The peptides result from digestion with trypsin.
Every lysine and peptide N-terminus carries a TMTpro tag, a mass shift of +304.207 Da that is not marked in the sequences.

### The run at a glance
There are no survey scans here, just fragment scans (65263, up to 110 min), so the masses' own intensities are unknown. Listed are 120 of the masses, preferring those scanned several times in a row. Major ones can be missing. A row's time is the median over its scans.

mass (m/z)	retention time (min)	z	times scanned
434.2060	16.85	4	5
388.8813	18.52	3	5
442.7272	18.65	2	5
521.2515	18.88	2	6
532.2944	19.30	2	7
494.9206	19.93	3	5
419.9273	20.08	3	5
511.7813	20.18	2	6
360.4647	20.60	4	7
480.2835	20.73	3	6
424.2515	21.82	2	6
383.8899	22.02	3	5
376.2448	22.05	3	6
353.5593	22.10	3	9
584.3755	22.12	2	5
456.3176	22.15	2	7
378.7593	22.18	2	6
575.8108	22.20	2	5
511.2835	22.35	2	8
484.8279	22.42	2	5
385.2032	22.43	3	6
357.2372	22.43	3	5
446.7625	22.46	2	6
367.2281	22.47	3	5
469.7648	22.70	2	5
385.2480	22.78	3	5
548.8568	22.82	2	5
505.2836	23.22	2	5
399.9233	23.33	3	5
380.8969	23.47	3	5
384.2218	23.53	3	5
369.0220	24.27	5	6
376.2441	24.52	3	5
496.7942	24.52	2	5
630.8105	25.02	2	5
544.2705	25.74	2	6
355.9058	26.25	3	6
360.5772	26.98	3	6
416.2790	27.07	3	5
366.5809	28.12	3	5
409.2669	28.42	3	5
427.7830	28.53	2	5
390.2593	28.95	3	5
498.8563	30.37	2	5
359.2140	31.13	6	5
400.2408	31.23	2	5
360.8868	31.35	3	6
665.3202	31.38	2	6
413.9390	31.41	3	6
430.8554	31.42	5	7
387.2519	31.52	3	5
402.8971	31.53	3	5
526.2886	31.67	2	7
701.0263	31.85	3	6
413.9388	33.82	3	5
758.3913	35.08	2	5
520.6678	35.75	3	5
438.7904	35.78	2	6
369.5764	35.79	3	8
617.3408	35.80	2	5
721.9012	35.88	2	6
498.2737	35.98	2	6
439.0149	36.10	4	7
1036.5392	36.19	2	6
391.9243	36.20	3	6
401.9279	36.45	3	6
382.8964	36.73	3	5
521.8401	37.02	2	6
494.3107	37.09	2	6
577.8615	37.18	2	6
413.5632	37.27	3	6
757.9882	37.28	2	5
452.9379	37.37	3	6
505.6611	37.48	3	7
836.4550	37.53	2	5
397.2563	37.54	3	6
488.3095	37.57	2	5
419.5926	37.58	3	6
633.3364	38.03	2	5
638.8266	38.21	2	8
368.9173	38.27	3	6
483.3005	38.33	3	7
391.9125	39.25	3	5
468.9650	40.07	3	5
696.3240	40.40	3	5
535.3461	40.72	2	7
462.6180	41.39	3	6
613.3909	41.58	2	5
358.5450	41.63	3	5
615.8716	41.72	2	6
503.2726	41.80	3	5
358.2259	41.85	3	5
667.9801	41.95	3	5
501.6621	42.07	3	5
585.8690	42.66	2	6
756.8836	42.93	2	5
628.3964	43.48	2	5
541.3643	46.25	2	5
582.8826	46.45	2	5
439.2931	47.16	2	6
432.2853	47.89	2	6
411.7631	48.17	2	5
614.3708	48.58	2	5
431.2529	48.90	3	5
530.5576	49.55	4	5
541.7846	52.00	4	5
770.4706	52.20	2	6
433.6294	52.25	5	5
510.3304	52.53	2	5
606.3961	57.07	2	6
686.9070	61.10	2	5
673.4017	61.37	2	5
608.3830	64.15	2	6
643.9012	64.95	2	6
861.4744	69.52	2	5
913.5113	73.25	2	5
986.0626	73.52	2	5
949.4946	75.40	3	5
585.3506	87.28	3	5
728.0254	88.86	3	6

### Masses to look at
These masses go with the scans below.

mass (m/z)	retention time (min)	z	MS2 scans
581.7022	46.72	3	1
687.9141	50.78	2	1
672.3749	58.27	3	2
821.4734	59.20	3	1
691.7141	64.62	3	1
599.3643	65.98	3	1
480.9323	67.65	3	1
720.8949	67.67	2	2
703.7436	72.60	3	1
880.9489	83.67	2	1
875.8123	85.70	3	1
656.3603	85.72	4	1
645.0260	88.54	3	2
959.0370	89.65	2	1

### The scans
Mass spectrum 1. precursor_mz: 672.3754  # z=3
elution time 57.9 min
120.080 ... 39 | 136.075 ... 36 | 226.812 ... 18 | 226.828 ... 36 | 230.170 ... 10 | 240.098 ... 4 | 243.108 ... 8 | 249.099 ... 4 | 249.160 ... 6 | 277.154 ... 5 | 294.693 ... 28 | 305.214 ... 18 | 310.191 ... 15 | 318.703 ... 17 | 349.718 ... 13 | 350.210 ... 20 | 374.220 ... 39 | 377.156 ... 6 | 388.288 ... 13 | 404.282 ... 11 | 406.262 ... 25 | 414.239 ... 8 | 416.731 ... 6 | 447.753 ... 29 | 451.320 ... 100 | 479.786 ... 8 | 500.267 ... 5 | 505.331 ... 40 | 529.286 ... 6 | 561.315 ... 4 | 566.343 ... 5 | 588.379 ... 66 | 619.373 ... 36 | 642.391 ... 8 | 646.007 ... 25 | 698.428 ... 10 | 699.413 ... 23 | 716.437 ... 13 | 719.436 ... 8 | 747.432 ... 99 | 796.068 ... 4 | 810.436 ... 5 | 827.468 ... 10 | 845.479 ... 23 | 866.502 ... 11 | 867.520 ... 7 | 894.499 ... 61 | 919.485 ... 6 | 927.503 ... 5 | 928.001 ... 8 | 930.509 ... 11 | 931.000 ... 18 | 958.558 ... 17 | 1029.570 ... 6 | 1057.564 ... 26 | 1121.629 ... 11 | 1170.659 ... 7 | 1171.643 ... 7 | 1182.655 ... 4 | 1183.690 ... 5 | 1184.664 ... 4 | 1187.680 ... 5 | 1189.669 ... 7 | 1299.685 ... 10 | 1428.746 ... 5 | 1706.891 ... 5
Ranking:
#1 TVNQFYLEQHK - confident, 99%
What each peak is: 120.080 -> immonium F, 136.075 -> immonium Y, 243.108 -> internal NQ, 249.160 -> internal YL-CO, 277.154 -> internal YL, 294.693 -> y2++, 305.214 -> tag ion, 350.210 -> y3-NH3++, 406.262 -> b1, 414.239 -> y4-H2O++, 451.320 -> y1, 479.786 -> y5++, 505.331 -> b2, 561.315 -> y6++, 588.379 -> y2, 619.373 -> b3, 698.428 -> y3-H2O, 699.413 -> y3-NH3, 716.437 -> y3, 719.436 -> a4, 747.432 -> b4, 827.468 -> y4-H2O, 845.479 -> y4, 866.502 -> a5, 894.499 -> b5, 958.558 -> y5, 1029.570 -> a6, 1057.564 -> b6, 1121.629 -> y6, 1299.685 -> b8

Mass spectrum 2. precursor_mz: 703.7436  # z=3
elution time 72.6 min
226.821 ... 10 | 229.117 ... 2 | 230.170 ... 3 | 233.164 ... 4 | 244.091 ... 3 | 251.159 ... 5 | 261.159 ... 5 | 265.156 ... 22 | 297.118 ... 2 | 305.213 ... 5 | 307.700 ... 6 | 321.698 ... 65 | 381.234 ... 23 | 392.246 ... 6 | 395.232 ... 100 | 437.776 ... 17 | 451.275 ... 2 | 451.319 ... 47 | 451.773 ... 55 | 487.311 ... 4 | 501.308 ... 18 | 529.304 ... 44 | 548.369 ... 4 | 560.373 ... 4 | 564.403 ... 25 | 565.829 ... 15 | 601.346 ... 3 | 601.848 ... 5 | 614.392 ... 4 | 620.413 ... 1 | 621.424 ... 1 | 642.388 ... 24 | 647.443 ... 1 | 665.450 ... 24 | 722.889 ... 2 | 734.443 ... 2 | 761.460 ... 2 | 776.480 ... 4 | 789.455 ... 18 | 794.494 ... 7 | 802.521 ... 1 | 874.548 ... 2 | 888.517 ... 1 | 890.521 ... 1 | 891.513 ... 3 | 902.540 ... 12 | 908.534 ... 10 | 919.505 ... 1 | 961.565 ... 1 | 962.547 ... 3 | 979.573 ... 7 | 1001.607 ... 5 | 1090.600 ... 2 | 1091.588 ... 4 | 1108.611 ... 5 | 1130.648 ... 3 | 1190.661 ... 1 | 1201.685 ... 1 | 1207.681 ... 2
Ranking:
#1 SHLFLVEANETLK - confident, 99%
What each peak is: 229.117 -> internal VE, 233.164 -> internal LF-CO, 244.091 -> internal NE, 261.159 -> internal LF, 265.156 -> b2++, 305.213 -> tag ion, 321.698 -> b3++, 392.246 -> b1, 395.232 -> b4++, 451.319 -> y1, 451.773 -> b5++, 501.308 -> b6++, 529.304 -> b2, 564.403 -> y2, 565.829 -> b7++, 601.346 -> b8++, 614.392 -> a3, 642.388 -> b3, 647.443 -> y3-H2O, 665.450 -> y3, 722.889 -> b10++, 761.460 -> a4, 776.480 -> y4-H2O, 789.455 -> b4, 794.494 -> y4, 874.548 -> a5, 890.521 -> y5-H2O, 891.513 -> y5-NH3, 902.540 -> b5, 908.534 -> y5, 961.565 -> y6-H2O, 962.547 -> y6-NH3, 979.573 -> y6, 1001.607 -> b6, 1090.600 -> y7-H2O, 1091.588 -> y7-NH3, 1108.611 -> y7, 1130.648 -> b7, 1190.661 -> y8-NH3, 1201.685 -> b8, 1207.681 -> y8

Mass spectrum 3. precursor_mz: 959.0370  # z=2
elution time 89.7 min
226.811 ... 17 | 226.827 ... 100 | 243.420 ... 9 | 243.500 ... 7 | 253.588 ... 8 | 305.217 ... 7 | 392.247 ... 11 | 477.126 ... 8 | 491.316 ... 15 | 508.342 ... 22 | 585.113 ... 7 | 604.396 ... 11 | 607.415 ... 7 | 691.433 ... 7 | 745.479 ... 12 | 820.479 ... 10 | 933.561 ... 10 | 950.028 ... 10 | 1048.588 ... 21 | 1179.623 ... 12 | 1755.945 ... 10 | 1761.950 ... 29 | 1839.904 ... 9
Ranking:
#1 SVLSELDMMVGK - confident, 99%
What each peak is: 305.217 -> tag ion, 392.247 -> b1, 491.316 -> b2, 508.342 -> y2, 604.396 -> b3, 607.415 -> y3, 691.433 -> b4, 820.479 -> b5, 933.561 -> b6, 950.028 -> prec-H2O++, 1048.588 -> b7, 1179.623 -> b8

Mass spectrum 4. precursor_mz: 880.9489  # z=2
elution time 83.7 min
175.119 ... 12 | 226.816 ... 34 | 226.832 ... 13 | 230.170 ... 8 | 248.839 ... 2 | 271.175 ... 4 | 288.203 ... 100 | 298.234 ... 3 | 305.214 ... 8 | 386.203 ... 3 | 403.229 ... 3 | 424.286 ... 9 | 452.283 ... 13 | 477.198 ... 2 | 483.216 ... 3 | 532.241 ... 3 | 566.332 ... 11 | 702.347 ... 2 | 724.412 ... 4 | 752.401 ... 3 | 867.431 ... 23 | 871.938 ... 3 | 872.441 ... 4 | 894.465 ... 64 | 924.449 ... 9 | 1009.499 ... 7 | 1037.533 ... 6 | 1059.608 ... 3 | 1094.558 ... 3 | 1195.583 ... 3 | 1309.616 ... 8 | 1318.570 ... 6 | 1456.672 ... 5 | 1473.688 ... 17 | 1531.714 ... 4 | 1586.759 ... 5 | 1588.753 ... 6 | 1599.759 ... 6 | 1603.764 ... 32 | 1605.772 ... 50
Ranking:
#1 FNWDGLGTYDIR - confident, 99%
What each peak is: 175.119 -> y1, 271.175 -> y2-NH3, 288.203 -> y2, 305.214 -> tag ion, 386.203 -> y3-NH3, 403.229 -> y3, 424.286 -> a1, 452.283 -> b1, 566.332 -> b2, 724.412 -> a3, 752.401 -> b3, 867.431 -> b4, 871.938 -> prec-H2O++, 872.441 -> prec-NH3++, 894.465 -> y8, 924.449 -> b5, 1009.499 -> y9, 1037.533 -> b6, 1094.558 -> b7, 1309.616 -> y11, 1456.672 -> b10-NH3, 1473.688 -> b10, 1586.759 -> b11

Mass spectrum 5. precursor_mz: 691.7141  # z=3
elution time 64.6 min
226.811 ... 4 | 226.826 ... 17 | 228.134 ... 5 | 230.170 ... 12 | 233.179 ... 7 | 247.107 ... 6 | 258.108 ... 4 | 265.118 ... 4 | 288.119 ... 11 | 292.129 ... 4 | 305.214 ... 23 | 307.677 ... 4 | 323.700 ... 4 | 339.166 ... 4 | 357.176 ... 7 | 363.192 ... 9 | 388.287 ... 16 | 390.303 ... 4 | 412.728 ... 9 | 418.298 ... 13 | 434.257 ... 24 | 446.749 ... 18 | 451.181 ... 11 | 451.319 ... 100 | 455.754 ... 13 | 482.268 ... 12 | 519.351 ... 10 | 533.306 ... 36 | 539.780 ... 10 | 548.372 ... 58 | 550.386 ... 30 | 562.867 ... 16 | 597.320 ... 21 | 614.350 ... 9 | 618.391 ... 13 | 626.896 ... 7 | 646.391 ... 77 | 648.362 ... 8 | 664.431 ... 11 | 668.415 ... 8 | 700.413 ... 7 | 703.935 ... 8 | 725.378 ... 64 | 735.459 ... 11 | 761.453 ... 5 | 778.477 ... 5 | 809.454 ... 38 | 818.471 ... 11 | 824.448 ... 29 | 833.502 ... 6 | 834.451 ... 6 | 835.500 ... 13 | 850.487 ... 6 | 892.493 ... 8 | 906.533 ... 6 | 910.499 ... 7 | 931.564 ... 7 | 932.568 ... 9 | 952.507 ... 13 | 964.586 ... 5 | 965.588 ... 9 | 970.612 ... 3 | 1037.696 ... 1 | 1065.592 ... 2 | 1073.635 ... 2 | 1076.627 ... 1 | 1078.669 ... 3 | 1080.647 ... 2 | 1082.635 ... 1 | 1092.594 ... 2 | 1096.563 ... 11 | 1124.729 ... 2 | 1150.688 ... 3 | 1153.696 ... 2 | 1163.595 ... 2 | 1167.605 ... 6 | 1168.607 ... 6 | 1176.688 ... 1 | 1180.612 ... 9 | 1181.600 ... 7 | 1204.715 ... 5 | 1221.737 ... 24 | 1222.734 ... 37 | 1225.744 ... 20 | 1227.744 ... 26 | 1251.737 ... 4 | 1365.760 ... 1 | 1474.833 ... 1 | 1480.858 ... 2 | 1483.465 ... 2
Ranking:
#1 PMIYTADAAGNNVK - confident, 99%
What each peak is: 258.108 -> internal ADA, 288.119 -> internal TAD, 305.214 -> tag ion, 451.181 -> internal YTAD, 451.319 -> y1, 533.306 -> b2, 550.386 -> y2, 618.391 -> a3, 646.391 -> b3, 664.431 -> y3, 761.453 -> y4-NH3, 778.477 -> y4, 809.454 -> b4, 818.471 -> y5-NH3, 835.500 -> y5, 892.493 -> b5-H2O, 906.533 -> y6, 910.499 -> b5, 1092.594 -> y8, 1096.563 -> b7, 1167.605 -> b8, 1168.607 -> b8 isotope

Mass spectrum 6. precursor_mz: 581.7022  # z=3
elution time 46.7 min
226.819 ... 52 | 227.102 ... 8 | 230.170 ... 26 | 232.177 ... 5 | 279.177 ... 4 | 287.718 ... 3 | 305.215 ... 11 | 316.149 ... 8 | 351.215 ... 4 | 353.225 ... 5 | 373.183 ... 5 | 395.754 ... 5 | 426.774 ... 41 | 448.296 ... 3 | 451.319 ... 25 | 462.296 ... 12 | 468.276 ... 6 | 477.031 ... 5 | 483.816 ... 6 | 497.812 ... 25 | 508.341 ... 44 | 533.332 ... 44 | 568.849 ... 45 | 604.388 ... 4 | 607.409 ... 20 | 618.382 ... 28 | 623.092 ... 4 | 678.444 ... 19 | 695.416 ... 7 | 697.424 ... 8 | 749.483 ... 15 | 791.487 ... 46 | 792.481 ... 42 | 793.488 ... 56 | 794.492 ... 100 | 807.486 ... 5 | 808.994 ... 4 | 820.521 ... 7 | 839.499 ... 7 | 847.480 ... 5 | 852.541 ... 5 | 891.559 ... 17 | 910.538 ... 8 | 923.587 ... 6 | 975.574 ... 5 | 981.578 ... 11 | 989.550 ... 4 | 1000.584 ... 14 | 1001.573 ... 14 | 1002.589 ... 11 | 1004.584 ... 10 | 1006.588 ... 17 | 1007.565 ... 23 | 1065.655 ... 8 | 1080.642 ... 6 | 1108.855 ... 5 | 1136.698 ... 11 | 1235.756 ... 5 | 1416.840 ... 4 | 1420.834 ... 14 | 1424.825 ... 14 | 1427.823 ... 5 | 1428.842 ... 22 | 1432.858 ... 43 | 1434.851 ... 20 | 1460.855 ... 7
Ranking:
#1 KDAAAAVGK - confident, 99%
What each peak is: 305.215 -> tag ion, 426.774 -> b2++, 451.319 -> y1, 462.296 -> b3++, 497.812 -> b4++, 508.341 -> y2, 533.332 -> b5++, 568.849 -> b6++, 607.409 -> y3, 618.382 -> b7++, 678.444 -> y4, 749.483 -> y5, 820.521 -> y6, 852.541 -> b2, 891.559 -> y7, 923.587 -> b3, 989.550 -> y8-NH3, 1006.588 -> y8, 1065.655 -> b5, 1136.698 -> b6, 1235.756 -> b7

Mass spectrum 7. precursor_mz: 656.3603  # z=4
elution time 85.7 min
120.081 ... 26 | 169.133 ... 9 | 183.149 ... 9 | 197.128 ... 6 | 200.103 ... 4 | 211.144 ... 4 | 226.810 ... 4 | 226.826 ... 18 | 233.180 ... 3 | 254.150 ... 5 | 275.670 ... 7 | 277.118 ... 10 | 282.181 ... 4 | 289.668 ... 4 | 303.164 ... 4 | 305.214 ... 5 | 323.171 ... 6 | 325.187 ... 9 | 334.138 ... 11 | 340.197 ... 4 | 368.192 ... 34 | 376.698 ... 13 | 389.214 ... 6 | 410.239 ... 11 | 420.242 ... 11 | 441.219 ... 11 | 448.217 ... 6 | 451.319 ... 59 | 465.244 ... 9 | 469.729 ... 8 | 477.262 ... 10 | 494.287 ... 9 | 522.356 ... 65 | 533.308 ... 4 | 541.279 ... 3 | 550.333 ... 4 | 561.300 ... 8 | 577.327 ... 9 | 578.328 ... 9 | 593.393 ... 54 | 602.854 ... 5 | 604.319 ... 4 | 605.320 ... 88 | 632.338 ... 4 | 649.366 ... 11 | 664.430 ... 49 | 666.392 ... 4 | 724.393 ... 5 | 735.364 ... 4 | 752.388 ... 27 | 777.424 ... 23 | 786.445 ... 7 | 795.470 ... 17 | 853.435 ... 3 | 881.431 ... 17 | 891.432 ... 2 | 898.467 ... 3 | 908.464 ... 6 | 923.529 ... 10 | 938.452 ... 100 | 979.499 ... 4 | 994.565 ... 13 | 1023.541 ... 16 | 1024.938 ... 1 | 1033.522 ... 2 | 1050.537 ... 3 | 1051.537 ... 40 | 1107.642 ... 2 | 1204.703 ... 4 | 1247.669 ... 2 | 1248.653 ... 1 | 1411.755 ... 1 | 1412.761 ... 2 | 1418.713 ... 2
Ranking:
#1 DGQFEGLPVGNPIAQMAAAK - confident, 99%
What each peak is: 120.081 -> immonium F, 169.133 -> internal PV-CO, 183.149 -> internal LP-CO, 197.128 -> internal PV, 200.103 -> internal AQ, 211.144 -> internal LP, 254.150 -> internal PVG, 277.118 -> internal FE, 282.181 -> internal PIA, 305.214 -> tag ion, 325.187 -> internal NPI, 334.138 -> internal FEG, 368.192 -> internal PVGN, 410.239 -> internal PIAQ, 420.242 -> b1, 451.319 -> y1, 465.244 -> internal PVGNP, 477.262 -> b2, 522.356 -> y2, 541.279 -> internal PIAQM, 577.327 -> a3, 578.328 -> internal PVGNPI, 593.393 -> y3, 602.854 -> y9++, 605.320 -> b3, 664.430 -> y4, 724.393 -> a4, 735.364 -> b4-NH3, 752.388 -> b4, 786.445 -> y13++, 795.470 -> y5, 853.435 -> a5, 881.431 -> b5, 923.529 -> y6, 938.452 -> b6, 994.565 -> y7, 1023.541 -> a7, 1033.522 -> b7-H2O, 1051.537 -> b7, 1107.642 -> y8, 1204.703 -> y9, 1418.713 -> b11

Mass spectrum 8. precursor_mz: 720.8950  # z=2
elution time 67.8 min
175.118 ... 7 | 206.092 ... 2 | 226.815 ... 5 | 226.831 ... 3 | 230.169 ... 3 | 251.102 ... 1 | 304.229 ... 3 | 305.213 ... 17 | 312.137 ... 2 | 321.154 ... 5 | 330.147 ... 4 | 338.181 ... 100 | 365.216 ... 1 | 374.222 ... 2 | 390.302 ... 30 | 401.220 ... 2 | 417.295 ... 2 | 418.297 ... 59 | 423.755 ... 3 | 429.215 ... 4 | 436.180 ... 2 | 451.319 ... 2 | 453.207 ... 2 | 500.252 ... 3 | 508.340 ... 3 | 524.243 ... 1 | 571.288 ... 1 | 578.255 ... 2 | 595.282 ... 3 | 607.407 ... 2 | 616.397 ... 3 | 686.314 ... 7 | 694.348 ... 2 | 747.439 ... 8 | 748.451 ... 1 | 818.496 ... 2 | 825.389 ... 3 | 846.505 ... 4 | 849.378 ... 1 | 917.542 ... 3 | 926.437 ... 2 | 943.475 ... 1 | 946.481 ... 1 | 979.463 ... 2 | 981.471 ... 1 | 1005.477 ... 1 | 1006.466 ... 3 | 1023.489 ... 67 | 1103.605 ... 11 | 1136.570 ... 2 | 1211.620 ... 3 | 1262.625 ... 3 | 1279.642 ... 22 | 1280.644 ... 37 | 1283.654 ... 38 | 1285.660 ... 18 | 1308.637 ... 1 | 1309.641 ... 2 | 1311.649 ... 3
Ranking:
#1 IPTMVAADYR - confident, 99%
What each peak is: 175.118 -> y1, 305.213 -> tag ion, 312.137 -> internal PTM-H2O, 321.154 -> y2-NH3, 330.147 -> internal PTM, 338.181 -> y2, 390.302 -> a1, 418.297 -> b1, 429.215 -> internal PTMV, 436.180 -> y3-NH3, 453.207 -> y3, 500.252 -> internal PTMVA, 524.243 -> y4, 571.288 -> internal PTMVAA, 578.255 -> y5-NH3, 595.282 -> y5, 616.397 -> b3, 694.348 -> y6, 747.439 -> b4, 825.389 -> y7, 846.505 -> b5, 917.542 -> b6, 926.437 -> y8, 1005.477 -> y9-H2O, 1006.466 -> y9-NH3, 1023.489 -> y9, 1103.605 -> b8

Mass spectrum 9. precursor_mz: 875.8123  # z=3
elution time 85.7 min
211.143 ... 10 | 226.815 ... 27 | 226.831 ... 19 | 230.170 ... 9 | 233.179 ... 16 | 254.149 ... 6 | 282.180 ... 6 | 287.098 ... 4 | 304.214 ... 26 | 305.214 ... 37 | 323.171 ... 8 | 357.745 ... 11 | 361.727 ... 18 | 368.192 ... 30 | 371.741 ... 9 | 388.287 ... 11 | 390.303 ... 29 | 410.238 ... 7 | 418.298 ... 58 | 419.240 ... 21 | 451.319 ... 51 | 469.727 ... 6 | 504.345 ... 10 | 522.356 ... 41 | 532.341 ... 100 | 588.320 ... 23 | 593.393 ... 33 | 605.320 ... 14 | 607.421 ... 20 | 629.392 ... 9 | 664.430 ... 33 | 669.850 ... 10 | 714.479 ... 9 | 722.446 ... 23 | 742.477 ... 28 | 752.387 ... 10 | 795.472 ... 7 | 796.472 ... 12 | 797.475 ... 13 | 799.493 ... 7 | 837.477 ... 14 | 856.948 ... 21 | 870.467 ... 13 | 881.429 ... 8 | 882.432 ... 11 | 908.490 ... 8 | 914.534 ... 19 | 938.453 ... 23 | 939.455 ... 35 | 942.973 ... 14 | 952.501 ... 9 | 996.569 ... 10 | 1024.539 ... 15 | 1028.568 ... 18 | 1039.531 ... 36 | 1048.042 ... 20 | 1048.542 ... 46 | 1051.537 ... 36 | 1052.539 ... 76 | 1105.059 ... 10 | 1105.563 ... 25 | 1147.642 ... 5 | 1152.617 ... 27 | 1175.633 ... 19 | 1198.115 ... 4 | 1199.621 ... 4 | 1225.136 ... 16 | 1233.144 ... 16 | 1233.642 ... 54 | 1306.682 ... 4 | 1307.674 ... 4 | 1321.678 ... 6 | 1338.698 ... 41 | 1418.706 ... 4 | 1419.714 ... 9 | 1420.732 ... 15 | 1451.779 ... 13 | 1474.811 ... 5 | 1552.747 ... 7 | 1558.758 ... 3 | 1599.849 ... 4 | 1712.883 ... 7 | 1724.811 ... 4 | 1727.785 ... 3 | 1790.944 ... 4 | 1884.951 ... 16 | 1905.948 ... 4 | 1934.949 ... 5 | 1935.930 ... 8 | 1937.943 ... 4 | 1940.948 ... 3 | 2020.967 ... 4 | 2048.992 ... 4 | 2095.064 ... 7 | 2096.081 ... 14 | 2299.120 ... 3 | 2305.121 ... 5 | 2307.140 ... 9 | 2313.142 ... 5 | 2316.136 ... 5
Ranking:
#1 DGQFEGLPVGNPIAQMAAAK as its M+3 isotope - probable, 85%
#2 DGQFEGLPVGN[Deamidated]PIAQMAAAK as its M+2 isotope - unlikely, 10%
What each peak is for the leading candidate: 305.214 -> tag ion, 451.319 -> y1, 504.345 -> y2-H2O, 522.356 -> y2, 593.393 -> y3, 605.320 -> b3, 664.430 -> y4, 752.387 -> b4, 795.472 -> y5, 796.472 -> y5 isotope, 797.475 -> y5 2nd isotope, 881.429 -> b5, 882.432 -> b5 isotope, 938.453 -> b6, 939.455 -> b6 isotope, 1051.537 -> b7, 1052.539 -> b7 isotope

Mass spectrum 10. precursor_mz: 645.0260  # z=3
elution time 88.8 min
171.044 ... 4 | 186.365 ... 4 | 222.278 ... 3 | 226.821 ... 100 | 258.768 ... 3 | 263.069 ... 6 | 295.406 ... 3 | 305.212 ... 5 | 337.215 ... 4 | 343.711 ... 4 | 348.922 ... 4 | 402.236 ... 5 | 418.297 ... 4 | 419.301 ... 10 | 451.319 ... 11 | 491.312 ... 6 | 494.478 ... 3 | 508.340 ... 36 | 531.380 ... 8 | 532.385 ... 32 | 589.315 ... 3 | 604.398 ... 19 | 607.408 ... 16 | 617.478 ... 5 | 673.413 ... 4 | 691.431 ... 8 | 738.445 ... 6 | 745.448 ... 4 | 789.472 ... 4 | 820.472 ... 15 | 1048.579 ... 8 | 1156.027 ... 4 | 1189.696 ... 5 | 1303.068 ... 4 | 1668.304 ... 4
Compared with scan 3, this peptide measures about 16.00 Da heavier. The peaks in common include scan 3's b2, b3, b4, b5, b7, y2 and y3.
Ranking:
#1 SVLSELDM[Oxidation]MVGK - probable, 95%
What each peak is: 305.212 -> tag ion, 451.319 -> y1, 491.312 -> b2, 508.340 -> y2, 604.398 -> b3, 607.408 -> y3, 673.413 -> b4-H2O, 691.431 -> b4, 738.445 -> y4, 820.472 -> b5, 1048.579 -> b7

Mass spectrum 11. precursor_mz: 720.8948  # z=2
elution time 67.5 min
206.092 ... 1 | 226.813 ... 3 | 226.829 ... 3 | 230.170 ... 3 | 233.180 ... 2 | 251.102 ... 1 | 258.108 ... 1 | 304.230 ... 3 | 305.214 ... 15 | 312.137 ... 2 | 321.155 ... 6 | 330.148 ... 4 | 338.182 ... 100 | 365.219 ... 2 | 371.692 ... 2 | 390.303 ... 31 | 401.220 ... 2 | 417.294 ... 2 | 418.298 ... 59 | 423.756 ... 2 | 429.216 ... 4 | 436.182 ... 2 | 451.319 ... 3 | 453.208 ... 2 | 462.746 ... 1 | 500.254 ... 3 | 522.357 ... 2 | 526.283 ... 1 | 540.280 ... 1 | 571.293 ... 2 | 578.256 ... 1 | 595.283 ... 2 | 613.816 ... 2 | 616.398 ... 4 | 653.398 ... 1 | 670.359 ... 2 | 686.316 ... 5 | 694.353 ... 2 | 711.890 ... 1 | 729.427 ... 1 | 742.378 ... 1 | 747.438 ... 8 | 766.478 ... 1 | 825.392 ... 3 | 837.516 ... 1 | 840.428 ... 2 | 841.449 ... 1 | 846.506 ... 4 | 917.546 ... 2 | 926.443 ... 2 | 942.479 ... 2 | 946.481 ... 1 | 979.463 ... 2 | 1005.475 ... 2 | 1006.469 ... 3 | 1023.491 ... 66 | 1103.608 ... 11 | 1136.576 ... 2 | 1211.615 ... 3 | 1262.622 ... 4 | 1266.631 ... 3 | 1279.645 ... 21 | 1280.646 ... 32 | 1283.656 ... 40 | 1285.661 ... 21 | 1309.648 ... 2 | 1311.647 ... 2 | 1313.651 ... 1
Same precursor as scan 8 and at about the same time. The peaks in common include scan 8's b8, y2, y3, y5, y6, y7, y8 and y9.
Ranking:
#1 IPTMVAADYR - confident, 99%
What each peak is: 258.108 -> internal AAD, 305.214 -> tag ion, 312.137 -> internal PTM-H2O, 321.155 -> y2-NH3, 330.148 -> internal PTM, 338.182 -> y2, 390.303 -> a1, 418.298 -> b1, 429.216 -> internal PTMV, 436.182 -> y3-NH3, 453.208 -> y3, 500.254 -> internal PTMVA, 571.293 -> internal PTMVAA, 578.256 -> y5-NH3, 595.283 -> y5, 616.398 -> b3, 694.353 -> y6, 711.890 -> prec-H2O++, 729.427 -> b4-H2O, 747.438 -> b4, 825.392 -> y7, 846.506 -> b5, 917.546 -> b6, 926.443 -> y8, 1005.475 -> y9-H2O, 1006.469 -> y9-NH3, 1023.491 -> y9, 1103.608 -> b8

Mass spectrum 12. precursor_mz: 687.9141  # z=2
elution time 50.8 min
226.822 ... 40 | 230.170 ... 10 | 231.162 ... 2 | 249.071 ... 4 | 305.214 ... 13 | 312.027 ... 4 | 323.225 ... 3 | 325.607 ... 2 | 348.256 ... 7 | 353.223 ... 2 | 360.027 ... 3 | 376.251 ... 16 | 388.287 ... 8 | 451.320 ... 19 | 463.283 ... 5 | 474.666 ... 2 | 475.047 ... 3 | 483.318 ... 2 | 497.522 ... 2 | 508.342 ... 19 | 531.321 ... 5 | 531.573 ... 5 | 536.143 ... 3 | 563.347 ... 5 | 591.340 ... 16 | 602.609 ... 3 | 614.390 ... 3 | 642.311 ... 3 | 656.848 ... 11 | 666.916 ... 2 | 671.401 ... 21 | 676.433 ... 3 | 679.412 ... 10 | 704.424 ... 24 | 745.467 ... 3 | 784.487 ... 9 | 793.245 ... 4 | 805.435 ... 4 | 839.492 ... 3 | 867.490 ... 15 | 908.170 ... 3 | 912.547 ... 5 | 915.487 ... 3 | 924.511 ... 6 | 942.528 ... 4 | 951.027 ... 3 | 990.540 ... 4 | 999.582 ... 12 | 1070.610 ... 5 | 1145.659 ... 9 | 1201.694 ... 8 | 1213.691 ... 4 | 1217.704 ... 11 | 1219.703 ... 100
Ranking:
#1 ASGALYGK - confident, 99%
What each peak is: 305.214 -> tag ion, 348.256 -> a1, 376.251 -> b1, 451.320 -> y1, 463.283 -> b2, 508.342 -> y2, 563.347 -> a4, 591.340 -> b4, 671.401 -> y3, 676.433 -> a5, 704.424 -> b5, 784.487 -> y4, 839.492 -> a6, 867.490 -> b6, 912.547 -> y6, 924.511 -> b7, 999.582 -> y7

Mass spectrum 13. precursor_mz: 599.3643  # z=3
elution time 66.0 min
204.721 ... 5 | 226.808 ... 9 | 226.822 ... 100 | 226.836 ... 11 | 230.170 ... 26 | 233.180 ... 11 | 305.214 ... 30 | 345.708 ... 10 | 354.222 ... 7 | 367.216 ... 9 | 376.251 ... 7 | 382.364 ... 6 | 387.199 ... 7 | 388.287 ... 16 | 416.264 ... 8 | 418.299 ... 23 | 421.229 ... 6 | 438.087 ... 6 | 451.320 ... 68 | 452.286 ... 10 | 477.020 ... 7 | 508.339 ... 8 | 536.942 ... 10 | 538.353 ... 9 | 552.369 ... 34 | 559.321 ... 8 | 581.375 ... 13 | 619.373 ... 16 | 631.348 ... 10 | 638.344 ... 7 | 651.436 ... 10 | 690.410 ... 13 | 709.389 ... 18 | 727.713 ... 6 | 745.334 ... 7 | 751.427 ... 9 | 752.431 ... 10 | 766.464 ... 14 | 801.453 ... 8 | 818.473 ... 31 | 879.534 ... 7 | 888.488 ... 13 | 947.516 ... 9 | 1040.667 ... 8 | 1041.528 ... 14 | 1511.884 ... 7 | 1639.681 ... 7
Ranking:
#1 LSNAQVIDVTK - confident, 99%
What each peak is: 305.214 -> tag ion, 418.299 -> b1, 451.320 -> y1, 552.369 -> y2, 619.373 -> b3, 651.436 -> y3, 690.410 -> b4, 766.464 -> y4, 818.473 -> b5

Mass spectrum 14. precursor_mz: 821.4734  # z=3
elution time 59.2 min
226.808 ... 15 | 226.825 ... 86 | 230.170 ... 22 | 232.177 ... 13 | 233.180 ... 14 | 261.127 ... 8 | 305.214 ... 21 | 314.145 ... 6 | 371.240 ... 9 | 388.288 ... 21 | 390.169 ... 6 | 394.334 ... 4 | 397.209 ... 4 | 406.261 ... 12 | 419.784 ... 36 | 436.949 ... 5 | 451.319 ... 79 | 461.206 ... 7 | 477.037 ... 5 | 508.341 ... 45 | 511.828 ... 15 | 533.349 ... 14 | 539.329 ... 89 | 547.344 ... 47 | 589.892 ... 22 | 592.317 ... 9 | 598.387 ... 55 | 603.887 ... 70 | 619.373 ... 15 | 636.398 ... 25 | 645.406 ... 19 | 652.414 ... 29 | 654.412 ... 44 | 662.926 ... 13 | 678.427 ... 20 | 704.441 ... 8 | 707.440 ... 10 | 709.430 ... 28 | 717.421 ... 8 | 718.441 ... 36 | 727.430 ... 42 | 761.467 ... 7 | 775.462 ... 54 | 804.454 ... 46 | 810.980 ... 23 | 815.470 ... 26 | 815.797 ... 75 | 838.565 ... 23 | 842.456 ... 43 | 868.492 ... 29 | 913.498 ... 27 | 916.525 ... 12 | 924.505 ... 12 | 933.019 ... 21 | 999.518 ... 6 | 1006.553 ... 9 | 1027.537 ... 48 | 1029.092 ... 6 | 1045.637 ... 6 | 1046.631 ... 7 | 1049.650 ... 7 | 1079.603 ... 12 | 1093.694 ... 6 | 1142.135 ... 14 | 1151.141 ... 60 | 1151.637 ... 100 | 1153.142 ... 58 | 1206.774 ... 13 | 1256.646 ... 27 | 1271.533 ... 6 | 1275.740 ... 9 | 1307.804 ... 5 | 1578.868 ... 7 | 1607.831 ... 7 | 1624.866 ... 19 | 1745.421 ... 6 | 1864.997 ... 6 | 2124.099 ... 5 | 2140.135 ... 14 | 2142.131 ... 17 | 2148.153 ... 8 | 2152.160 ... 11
Ranking:
#1 TKPSALTQNADEFK - confident, 99%
What each peak is: 305.214 -> tag ion, 314.145 -> internal QNA, 406.261 -> b1, 419.784 -> b2++, 451.319 -> y1, 511.828 -> b4++, 547.344 -> b5++, 598.387 -> y2, 603.887 -> b6++, 645.406 -> b7-H2O++, 654.412 -> b7++, 709.430 -> y3-H2O, 718.441 -> b8++, 727.430 -> y3, 775.462 -> b9++, 810.980 -> b10++, 815.470 -> prec-H2O+++, 815.797 -> prec-NH3+++, 838.565 -> b2, 842.456 -> y4, 868.492 -> b11++, 913.498 -> y5, 924.505 -> b12-NH3++, 933.019 -> b12++, 1006.553 -> b13++, 1027.537 -> y6, 1029.092 -> y13++, 1093.694 -> b5, 1206.774 -> b6, 1256.646 -> y8, 1307.804 -> b7, 1607.831 -> y12-NH3, 1624.866 -> y12

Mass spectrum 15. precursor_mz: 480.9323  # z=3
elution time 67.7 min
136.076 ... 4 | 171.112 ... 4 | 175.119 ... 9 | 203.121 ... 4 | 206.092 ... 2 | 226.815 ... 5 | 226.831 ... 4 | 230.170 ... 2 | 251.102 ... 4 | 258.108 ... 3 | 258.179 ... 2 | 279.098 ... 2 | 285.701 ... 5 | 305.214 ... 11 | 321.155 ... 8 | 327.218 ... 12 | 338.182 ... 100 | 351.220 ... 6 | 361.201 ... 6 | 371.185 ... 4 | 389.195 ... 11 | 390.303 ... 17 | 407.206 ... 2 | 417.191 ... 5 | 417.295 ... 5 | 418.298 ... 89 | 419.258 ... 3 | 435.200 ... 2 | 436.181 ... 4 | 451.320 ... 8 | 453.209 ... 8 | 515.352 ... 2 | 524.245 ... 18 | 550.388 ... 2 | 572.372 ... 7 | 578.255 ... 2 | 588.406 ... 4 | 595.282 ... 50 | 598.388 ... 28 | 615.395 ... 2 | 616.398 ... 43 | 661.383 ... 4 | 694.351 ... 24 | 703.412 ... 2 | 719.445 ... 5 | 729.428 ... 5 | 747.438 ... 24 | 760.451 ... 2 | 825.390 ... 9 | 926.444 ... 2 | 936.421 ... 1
The same neutral mass as scan 11, in a different charge state and at about the same time. The peaks in common include scan 11's b3, b4, y2, y3, y5, y6, y7 and y8.
Ranking:
#1 IPTMVAADYR - confident, 99%
What each peak is: 136.076 -> immonium Y, 171.112 -> internal VA, 175.119 -> y1, 251.102 -> internal DY-CO, 258.108 -> internal AAD, 279.098 -> internal DY, 305.214 -> tag ion, 321.155 -> y2-NH3, 338.182 -> y2, 390.303 -> a1, 418.298 -> b1, 435.200 -> y3-H2O, 436.181 -> y3-NH3, 453.209 -> y3, 515.352 -> b2, 524.245 -> y4, 578.255 -> y5-NH3, 588.406 -> a3, 595.282 -> y5, 598.388 -> b3-H2O, 616.398 -> b3, 694.351 -> y6, 719.445 -> a4, 729.428 -> b4-H2O, 747.438 -> b4, 825.390 -> y7, 926.444 -> y8

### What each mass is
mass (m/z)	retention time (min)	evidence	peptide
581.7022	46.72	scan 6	KDAAAAVGK
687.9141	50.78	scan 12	ASGALYGK
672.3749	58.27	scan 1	TVNQFYLEQHK
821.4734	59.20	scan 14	TKPSALTQNADEFK
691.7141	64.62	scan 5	PMIYTADAAGNNVK
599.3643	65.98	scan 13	LSNAQVIDVTK
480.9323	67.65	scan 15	IPTMVAADYR
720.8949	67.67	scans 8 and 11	IPTMVAADYR
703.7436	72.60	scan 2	SHLFLVEANETLK
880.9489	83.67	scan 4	FNWDGLGTYDIR
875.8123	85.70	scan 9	DGQFEGLPVGNPIAQMAAAK as its M+3 isotope
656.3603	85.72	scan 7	DGQFEGLPVGNPIAQMAAAK
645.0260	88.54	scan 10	SVLSELDM[Oxidation]MVGK
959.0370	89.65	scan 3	SVLSELDMMVGK